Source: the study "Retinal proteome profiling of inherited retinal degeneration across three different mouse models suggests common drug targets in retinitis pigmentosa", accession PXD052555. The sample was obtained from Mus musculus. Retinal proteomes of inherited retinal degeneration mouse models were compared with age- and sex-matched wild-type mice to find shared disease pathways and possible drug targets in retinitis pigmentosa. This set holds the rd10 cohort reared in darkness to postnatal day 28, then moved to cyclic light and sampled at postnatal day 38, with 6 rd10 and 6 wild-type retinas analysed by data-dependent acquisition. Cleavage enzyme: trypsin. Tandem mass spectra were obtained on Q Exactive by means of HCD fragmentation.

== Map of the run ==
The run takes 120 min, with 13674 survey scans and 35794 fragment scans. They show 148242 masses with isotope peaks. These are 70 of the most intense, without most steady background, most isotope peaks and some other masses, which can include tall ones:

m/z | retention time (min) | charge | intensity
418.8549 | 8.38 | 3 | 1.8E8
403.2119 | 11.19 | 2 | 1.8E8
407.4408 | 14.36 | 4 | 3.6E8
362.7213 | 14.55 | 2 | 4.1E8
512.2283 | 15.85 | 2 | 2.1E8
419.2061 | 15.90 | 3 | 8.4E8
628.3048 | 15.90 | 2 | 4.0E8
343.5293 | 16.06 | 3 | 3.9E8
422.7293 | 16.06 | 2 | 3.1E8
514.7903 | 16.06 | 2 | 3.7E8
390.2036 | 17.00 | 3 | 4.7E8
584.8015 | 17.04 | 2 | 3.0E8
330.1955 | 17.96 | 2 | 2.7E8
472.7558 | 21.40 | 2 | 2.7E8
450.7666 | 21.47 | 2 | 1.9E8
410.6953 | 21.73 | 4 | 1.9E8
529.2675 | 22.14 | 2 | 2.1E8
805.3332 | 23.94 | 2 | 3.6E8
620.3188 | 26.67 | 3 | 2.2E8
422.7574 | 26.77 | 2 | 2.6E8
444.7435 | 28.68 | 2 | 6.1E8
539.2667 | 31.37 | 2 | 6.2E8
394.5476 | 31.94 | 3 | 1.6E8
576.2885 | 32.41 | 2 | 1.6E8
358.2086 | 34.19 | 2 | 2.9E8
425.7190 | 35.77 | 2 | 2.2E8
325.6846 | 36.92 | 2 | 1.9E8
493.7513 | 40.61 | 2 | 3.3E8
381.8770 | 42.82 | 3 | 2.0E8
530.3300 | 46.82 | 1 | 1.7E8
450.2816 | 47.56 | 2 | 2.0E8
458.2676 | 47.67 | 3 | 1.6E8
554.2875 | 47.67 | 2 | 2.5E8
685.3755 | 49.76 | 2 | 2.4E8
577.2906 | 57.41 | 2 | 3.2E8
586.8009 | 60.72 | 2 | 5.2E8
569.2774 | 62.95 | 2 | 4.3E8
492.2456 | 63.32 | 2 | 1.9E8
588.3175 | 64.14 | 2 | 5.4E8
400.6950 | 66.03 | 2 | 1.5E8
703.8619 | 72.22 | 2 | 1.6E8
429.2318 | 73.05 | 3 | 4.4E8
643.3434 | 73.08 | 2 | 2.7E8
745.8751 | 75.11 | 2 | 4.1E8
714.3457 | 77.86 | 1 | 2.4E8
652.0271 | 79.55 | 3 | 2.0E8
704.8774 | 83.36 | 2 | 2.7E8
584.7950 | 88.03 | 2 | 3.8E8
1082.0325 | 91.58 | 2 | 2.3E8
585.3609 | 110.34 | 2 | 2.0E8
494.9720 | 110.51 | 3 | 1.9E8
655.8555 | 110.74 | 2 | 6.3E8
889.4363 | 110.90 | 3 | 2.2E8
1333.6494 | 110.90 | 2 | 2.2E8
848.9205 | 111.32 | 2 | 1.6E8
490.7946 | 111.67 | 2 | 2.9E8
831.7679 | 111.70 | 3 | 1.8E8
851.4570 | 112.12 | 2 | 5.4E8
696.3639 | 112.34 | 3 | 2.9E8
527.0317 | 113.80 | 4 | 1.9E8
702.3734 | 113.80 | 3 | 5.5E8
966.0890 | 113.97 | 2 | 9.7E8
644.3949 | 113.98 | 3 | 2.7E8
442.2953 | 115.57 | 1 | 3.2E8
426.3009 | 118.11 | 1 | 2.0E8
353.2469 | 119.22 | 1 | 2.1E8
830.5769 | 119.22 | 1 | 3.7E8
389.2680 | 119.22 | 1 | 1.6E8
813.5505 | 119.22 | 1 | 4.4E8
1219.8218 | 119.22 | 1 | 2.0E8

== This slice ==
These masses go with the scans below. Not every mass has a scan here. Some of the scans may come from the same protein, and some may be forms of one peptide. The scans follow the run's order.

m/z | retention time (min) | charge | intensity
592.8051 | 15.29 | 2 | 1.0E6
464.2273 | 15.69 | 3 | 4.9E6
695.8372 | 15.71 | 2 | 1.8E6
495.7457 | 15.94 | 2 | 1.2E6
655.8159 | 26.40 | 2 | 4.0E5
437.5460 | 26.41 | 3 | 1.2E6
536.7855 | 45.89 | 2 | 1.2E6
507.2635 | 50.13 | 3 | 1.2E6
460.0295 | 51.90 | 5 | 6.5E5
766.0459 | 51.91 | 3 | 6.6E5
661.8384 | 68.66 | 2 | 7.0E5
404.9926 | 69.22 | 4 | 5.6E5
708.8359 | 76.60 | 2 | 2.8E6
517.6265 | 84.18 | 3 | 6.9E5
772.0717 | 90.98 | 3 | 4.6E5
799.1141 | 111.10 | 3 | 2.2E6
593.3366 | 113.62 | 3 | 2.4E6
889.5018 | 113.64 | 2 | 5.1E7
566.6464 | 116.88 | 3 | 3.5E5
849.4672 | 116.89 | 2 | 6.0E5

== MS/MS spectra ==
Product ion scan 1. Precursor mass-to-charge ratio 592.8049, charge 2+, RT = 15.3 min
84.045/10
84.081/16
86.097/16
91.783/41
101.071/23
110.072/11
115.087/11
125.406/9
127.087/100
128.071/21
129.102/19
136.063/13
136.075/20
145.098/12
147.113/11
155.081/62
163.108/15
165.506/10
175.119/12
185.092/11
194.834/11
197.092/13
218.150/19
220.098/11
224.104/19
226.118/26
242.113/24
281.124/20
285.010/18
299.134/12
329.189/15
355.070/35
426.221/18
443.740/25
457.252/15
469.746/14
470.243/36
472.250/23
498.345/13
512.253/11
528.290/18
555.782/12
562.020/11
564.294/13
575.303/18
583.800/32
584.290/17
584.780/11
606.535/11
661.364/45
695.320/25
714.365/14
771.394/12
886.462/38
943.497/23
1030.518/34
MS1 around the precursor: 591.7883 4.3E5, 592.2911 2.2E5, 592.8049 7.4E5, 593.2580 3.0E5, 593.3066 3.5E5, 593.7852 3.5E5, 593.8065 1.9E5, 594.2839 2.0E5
Call: unidentified

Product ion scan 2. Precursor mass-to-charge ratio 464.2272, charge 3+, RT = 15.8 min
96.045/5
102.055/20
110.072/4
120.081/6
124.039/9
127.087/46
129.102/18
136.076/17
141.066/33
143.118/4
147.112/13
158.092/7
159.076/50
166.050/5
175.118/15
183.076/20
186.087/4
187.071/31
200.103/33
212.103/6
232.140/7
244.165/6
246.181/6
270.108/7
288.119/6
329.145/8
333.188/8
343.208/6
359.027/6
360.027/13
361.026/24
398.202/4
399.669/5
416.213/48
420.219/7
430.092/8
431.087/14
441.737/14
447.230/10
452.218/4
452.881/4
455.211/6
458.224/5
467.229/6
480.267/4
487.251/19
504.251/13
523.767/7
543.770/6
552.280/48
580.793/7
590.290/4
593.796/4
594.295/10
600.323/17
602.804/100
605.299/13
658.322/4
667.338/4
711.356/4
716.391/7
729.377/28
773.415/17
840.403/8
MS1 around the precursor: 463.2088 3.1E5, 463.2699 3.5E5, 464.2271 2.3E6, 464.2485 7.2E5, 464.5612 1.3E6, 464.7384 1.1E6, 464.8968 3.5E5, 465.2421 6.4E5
Call: GETGLRGDTGNTGR
Chance of being right: 99%
Close rivals: none close
Fragment annotation:
- y12 2+, 602.804
- a2, 159.076
- y11 2+, 552.280
- b2, 187.071
- imm(E), 102.055
- y1, 175.118
- y5, 504.251
- y6, 605.299
- y12-NH3 2+, 594.295
- y4, 447.230
- y3, 333.188
- b3-H2O, 270.108
- y2, 232.140
- y10 2+, 523.767
- y1-NH3, 158.092
- y11-NH3 2+, 543.770
- y9 2+, 467.229
- b3, 288.119
- b5, 458.224
- y12-H2O 2+, 593.796
- y13-H2O 2+, 658.322

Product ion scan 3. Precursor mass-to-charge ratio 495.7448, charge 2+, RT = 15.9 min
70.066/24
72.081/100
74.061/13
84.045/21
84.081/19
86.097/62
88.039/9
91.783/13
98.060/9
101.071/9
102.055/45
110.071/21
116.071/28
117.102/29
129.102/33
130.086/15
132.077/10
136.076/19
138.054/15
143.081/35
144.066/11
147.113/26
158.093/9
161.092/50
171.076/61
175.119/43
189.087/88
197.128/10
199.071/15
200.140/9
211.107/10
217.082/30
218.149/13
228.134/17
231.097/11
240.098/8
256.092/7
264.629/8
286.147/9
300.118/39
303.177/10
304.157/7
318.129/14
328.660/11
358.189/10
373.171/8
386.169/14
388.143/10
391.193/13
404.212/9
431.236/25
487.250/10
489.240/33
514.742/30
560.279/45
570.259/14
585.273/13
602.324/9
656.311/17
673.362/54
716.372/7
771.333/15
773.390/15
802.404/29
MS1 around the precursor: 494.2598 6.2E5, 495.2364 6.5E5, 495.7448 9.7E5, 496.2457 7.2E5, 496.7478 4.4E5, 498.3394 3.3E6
Call: STELEQQR
Chance of being right: 99%
Close rivals: none close
Fragment annotation:
- b2, 189.087
- imm(L/I), 86.097
- b2-H2O, 171.076
- y5, 673.362
- a2, 161.092
- y4, 560.279
- imm(E), 102.055
- y1, 175.119
- b3-H2O, 300.118
- y6, 802.404
- y3, 431.236
- imm(E-H2O), 84.045
- b3, 318.129
- int. EQQ, 386.169
- imm(T), 74.061
- y2, 303.177
- y1-NH3, 158.093
- imm(Q), 101.071
- y2-NH3, 286.147

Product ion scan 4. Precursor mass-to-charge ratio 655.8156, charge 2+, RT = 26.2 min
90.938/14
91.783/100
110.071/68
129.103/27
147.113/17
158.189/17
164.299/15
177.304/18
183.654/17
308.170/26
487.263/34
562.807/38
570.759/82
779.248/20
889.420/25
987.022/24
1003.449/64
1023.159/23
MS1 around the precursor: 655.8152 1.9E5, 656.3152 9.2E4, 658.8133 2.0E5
Call: VAHGGTWDQPSR
Chance of being right: 90%
Close rivals: none close
Fragment annotation:
- y10 2+, 570.759
- imm(H), 110.071
- y9, 1003.449
- y4, 487.263
- b3, 308.170
- y7, 889.420

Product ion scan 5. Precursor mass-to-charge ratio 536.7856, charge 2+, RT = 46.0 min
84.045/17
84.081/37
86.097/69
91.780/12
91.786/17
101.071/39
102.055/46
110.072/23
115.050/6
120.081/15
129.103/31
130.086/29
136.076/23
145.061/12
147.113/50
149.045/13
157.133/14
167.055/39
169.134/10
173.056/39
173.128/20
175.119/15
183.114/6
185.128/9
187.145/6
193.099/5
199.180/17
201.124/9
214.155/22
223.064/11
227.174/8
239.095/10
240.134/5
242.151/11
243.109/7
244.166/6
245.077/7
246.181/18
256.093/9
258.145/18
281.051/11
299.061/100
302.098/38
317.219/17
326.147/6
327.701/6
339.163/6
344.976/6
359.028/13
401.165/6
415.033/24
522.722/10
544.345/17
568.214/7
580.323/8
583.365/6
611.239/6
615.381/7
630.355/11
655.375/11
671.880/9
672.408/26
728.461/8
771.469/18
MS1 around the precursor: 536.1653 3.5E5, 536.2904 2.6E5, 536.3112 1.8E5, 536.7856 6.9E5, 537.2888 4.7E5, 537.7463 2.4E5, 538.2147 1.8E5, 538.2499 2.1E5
Call: N[Deamidated]GEVQNLAVK
Chance of being right: 98%
Close rivals: none close
Fragment annotation:
- imm(L/I), 86.097
- y1, 147.113
- imm(E), 102.055
- b2, 173.056
- imm(Q), 101.071
- b3, 302.098
- imm(K-NH3), 84.081
- y1-H2O, 129.103
- y1-NH3, 130.086
- y6, 672.408
- y2, 246.181
- y7, 771.469
- y3, 317.219
- y5, 544.345
- imm(E-H2O), 84.045
- a2, 145.061
- y6-NH3, 655.375
- b4, 401.165

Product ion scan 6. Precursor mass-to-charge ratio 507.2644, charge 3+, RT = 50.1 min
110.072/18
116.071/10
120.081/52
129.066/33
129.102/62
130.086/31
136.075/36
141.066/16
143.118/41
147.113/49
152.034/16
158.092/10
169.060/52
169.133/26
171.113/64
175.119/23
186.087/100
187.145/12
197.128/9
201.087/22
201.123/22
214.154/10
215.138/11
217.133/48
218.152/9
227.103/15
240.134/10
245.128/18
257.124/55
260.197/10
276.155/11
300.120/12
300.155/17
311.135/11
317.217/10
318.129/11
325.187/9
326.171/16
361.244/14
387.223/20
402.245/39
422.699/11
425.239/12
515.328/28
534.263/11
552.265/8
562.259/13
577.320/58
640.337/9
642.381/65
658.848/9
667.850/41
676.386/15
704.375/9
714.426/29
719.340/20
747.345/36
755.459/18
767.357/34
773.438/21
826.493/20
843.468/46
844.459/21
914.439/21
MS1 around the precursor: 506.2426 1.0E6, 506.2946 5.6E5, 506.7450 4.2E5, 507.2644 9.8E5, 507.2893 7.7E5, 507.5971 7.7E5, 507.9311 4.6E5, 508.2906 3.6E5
Call: GQFREEPVSETLK
Chance of being right: 99%
Close rivals: none close
Fragment annotation:
- b2, 186.087
- y1-H2O, 129.102
- y5, 577.320
- b2-NH3, 169.060
- imm(F), 120.081
- y1, 147.113
- y11 2+, 667.850
- b6, 747.345
- y1-NH3, 130.086
- y7, 773.438
- y7 2+, 387.223
- b4 2+, 245.128
- int. EPV, 326.171
- y6, 676.386
- y3, 361.244
- int. FREE, 562.259
- int. SET-H2O, 300.120
- b7 2+, 422.699
- int. SET, 318.129
- y2, 260.197
- a2, 158.092
- y11-H2O 2+, 658.848

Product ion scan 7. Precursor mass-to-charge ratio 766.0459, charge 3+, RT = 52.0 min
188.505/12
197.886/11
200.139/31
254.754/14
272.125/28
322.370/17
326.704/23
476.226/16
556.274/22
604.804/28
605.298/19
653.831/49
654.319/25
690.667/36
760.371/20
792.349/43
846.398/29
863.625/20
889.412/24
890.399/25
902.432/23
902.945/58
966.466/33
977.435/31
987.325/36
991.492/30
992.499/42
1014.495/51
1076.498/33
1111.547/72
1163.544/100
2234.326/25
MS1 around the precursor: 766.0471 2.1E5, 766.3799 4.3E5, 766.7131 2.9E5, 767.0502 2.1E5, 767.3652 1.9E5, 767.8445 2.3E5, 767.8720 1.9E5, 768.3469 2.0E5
Call: AKPPPGGEQEPPPPAPQDVEMK
Chance of being right: 90%
Close rivals: none close
Fragment annotation:
- y10, 1111.547
- y9, 1014.495
- b2, 200.139
- b10, 991.492
- y7, 846.398
- y11 2+, 604.804
- y10 2+, 556.274
- prec-NH3 3+, 760.371

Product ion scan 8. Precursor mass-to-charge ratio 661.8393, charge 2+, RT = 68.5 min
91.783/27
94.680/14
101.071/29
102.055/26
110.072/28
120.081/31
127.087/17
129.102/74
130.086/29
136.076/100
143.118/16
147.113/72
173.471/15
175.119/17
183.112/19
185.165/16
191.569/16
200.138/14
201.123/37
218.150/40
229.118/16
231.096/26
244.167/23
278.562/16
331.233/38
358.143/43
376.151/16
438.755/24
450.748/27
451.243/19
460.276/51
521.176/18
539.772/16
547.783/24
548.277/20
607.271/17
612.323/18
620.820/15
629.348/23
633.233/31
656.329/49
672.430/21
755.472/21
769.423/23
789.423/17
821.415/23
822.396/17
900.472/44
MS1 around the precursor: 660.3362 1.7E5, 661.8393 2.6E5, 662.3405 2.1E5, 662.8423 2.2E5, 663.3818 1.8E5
Call: EVM[Oxidation]QM[Oxidation]LVELAK
Chance of being right: 99%
Close rivals: none close
Fragment annotation:
- y1-H2O, 129.102
- y1, 147.113
- y4, 460.276
- b3-H2O, 358.143
- y2, 218.150
- y3, 331.233
- a2, 201.123
- b5-H2O, 633.233
- y1-NH3, 130.086
- imm(Q), 101.071
- a1, 102.055
- y9 2+, 547.783
- y6, 672.430
- b3, 376.151
- b2, 229.118
- y2-H2O, 200.138

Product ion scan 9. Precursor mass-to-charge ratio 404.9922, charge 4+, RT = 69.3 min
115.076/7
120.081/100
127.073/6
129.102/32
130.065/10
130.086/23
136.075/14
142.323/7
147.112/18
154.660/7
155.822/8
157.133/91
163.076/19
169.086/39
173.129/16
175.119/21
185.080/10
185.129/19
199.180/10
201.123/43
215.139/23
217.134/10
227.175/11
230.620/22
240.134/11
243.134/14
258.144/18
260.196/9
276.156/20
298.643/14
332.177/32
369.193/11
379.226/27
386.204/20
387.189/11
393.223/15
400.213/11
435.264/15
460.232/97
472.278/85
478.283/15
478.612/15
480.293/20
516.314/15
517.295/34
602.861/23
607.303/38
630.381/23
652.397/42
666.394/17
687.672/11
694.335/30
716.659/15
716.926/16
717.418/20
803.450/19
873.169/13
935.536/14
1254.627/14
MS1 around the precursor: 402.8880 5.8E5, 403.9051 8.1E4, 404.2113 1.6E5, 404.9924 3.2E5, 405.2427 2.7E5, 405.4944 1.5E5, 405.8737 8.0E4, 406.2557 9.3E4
Call: ALEVIRPAHILQEK
Chance of being right: 99%
Close rivals: none close
Fragment annotation:
- a2, 157.133
- y11 2+, 652.397
- y4, 517.295
- y1-H2O, 129.102
- y5, 630.381
- y1-NH3, 130.086
- y10 2+, 602.861
- y3-H2O, 386.204
- y2, 276.156
- b2, 185.129
- y1, 147.112
- y2-H2O, 258.144
- y12 2+, 716.926
- y11 3+, 435.264
- y12 3+, 478.283
- y8, 935.536
- y3-NH3, 387.189

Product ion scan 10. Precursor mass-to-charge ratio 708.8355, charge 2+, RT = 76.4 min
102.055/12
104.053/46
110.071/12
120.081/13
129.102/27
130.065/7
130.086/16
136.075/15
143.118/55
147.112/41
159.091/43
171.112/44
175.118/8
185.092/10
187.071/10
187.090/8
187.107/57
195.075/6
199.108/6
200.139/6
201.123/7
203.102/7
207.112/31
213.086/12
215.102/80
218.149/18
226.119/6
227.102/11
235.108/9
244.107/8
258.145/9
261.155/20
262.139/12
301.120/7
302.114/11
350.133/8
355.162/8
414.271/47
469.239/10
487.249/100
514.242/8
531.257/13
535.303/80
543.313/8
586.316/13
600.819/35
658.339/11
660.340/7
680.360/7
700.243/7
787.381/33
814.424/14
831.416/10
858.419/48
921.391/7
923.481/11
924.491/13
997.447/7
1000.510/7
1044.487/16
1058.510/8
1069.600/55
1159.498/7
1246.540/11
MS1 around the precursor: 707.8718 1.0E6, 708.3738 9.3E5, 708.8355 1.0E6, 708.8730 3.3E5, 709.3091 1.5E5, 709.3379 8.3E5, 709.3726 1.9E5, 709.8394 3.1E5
Call: GLSDWAEDEPVAK
Chance of being right: 99%
Close rivals: none close
Fragment annotation:
- a2, 143.118
- y8, 858.419
- y4, 414.271
- b2, 171.112
- imm(W), 159.091
- y1, 147.112
- y7, 787.381
- y1-H2O, 129.102
- y2, 218.149
- y1-NH3, 130.086
- imm(E), 102.055
- y6, 658.339
- b3, 258.145
- y5, 543.313
- b4-H2O, 355.162
- y9-NH3 2+, 514.242
- y2-NH3, 201.123
- y2-H2O, 200.139

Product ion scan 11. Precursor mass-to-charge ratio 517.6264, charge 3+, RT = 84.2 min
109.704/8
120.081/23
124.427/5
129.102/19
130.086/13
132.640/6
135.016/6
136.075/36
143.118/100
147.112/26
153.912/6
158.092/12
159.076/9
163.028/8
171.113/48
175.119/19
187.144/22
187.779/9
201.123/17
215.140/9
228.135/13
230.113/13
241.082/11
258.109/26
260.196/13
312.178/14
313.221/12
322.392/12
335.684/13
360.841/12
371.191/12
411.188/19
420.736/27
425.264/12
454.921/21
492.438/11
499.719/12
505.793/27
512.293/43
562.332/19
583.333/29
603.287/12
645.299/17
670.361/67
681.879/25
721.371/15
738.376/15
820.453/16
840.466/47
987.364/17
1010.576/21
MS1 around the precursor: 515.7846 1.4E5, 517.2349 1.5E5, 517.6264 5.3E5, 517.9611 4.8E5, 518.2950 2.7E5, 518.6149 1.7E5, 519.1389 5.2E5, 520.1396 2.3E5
Call: AVQELGLGLSASLHR
Chance of being right: 99%
Close rivals: none close
Fragment annotation:
- a2, 143.118
- y6, 670.361
- b2, 171.113
- y8, 840.466
- y4, 512.293
- y5, 583.333
- y10 2+, 505.793
- y8 2+, 420.736
- int. QE, 258.109
- y13-H2O 2+, 681.879
- y10, 1010.576
- b4-NH3, 411.188
- y1, 175.119
- y11 2+, 562.332
- int. LS, 201.123
- y2, 312.178
- y6 2+, 335.684
- int. VQ, 228.135
- int. QE-CO, 230.113
- int. QEL, 371.191
- y3, 425.264
- y1-NH3, 158.092
- int. SA, 159.076

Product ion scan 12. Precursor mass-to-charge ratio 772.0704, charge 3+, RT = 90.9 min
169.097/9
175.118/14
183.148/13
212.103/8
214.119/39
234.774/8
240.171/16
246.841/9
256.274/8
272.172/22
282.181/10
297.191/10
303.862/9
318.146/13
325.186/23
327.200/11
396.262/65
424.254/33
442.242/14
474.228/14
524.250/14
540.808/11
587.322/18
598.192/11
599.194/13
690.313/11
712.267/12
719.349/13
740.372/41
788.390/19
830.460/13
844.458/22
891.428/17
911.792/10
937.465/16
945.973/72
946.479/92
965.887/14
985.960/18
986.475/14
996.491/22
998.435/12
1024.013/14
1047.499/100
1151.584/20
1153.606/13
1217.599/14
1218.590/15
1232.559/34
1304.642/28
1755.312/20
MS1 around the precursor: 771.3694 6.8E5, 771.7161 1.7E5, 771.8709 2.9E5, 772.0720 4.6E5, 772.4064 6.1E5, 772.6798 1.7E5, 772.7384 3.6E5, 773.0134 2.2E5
Call: GPIGVP[Oxidation]GFVGISGIP[Oxidation]GHP[Oxidation]GQP[Oxidation]GPR
Chance of being right: 35%
Close rivals: something else, probability 65%
Fragment annotation:
- y10, 1047.499
- y19 2+ 13C, 946.479
- y19 2+, 945.973
- a5, 396.262
- y7, 740.372
- b5, 424.254
- y13, 1304.642
- b4, 325.186
- y2, 272.172
- int. P[Oxidation]GFVGI, 587.322
- a3, 240.171
- y19-NH3 2+, 937.465
- y1, 175.118
- y4, 442.242
- y12, 1217.599
- y10 2+, 524.250
- y21 2+, 1024.013
- int. P[Oxidation]GF, 318.146
- a4, 297.191

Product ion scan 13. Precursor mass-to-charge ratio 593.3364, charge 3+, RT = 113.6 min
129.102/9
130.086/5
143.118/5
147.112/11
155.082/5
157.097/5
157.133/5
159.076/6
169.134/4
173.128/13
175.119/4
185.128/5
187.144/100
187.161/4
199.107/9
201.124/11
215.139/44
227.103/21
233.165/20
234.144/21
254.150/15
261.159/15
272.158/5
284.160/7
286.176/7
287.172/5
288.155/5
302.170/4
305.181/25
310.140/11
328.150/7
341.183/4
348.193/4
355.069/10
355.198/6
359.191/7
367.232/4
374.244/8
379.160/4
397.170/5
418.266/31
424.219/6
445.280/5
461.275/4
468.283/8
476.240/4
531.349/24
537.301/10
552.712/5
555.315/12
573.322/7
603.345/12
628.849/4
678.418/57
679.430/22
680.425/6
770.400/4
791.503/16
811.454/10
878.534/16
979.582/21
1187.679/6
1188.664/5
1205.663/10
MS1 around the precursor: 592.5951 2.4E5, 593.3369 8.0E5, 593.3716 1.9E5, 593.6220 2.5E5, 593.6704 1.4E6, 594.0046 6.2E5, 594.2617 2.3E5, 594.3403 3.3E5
Call: TLASLSPETSLFIIASK
Chance of being right: 99%
Close rivals: none close
Fragment annotation:
- a2, 187.144
- y6, 678.418
- b2, 215.139
- y4, 418.266
- y3, 305.181
- y5, 531.349
- int. PE, 227.103
- y2, 234.144
- y9, 979.582
- int. LF-CO, 233.165
- y8, 878.534
- y7, 791.503
- int. LF, 261.159
- int. LAS-H2O, 254.150
- b6-H2O, 555.315
- y11 2+, 603.345
- int. PET-H2O, 310.140
- y1, 147.112
- y4-NH3 2+, 201.124
- int. PE-CO, 199.107
- y1-H2O, 129.102
- int. LFI, 374.244
- b5-H2O, 468.283
- int. ASLS, 359.191
- b6, 573.322
- int. PET, 328.150
- b3, 286.176
- int. TSL-H2O, 284.160
- int. AS, 159.076
- b4-H2O, 355.198
- y1-NH3, 130.086
- y3-NH3, 288.155
- int. LA, 185.128
- int. LAS, 272.158
- int. LA-CO, 157.133
- int. FIIA, 445.280
- y3-H2O, 287.172
- int. SLFI, 461.275
- int. SLF, 348.193
- int. TSL, 302.170

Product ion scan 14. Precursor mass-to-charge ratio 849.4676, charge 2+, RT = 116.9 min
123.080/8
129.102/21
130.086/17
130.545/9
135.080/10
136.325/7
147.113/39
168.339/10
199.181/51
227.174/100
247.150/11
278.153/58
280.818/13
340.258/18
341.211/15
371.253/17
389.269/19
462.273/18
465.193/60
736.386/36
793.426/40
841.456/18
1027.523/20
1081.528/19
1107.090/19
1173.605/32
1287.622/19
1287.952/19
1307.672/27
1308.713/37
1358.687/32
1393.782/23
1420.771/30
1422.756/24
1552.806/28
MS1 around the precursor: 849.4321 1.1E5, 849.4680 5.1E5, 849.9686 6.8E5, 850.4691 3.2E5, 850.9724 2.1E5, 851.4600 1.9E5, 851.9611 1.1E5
Call: ILLANFLAQTEALMK with a sodium ion in place of a proton (+21.982 Da); the site is not settled
Chance of being right: 90%
Close rivals: none close
Fragment annotation:
- b2, 227.174
- y2, 278.153
- a2, 199.181
- y1, 147.113
- y13 2+, 736.386
- y10, 1173.605
- y12, 1358.687
- b13, 1420.771
- b12, 1307.672
- y1-H2O, 129.102
- y11, 1287.622
- b3, 340.258
- y4, 462.273
- y1-NH3, 130.086

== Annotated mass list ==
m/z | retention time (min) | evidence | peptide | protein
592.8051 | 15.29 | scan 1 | no label | -
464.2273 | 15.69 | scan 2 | GETGLRGDTGNTGR | Col1a2
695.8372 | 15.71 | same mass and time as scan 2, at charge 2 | GETGLRGDTGNTGR | Col1a2
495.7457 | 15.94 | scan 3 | STELEQQR | Crocc
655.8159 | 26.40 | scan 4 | VAHGGTWDQPSR | Aldh3a1
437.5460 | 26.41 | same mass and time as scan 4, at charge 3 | VAHGGTWDQPSR | Aldh3a1
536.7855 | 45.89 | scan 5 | N[Deamidated]GEVQNLAVK | Cand1
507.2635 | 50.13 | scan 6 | GQFREEPVSETLK | Col4a6
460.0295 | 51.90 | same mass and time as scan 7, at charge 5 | AKPPPGGEQEPPPPAPQDVEMK | Psmd3
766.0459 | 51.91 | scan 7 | AKPPPGGEQEPPPPAPQDVEMK | Psmd3
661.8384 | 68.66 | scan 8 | EVM[Oxidation]QM[Oxidation]LVELAK | Gpi
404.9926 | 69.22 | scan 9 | ALEVIRPAHILQEK | Eif3a
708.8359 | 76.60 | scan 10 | GLSDWAEDEPVAK | Aldh3a1
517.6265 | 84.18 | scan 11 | AVQELGLGLSASLHR | Crocc
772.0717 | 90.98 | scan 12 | GPIGVP[Oxidation]GFVGISGIP[Oxidation]GHP[Oxidation]GQP[Oxidation]GPR (only a guess) | Col4a6, if the peptide is right
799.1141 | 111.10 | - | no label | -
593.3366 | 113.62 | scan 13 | TLASLSPETSLFIIASK | Gpi
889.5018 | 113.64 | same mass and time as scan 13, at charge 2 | TLASLSPETSLFIIASK | Gpi
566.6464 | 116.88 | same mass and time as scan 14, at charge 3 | ILLANFLAQTEALMK with a sodium ion in place of a proton (+21.982 Da); the site is not settled | Gpi
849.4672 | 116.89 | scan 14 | ILLANFLAQTEALMK plus a sodium ion in place of a proton (+21.982 Da), site not determined | Gpi

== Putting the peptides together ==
- Scans 3 and 11: 2 peptides of Rootletin (Crocc, Q8CJ40). These scans cover residues 200-207 and 336-350 of its 2009 residues.
- Scans 4 and 10: 2 peptides of Aldehyde dehydrogenase, dimeric NADP-preferring (Aldh3a1, P47739). These scans cover residues 77-89 and 303-314 of its 453 residues.
- Scans 8, 13 and 14: 3 peptides of Glucose-6-phosphate isomerase (Gpi, P06745). These scans cover residues 63-73, 195-211 and 424-438 of its 558 residues.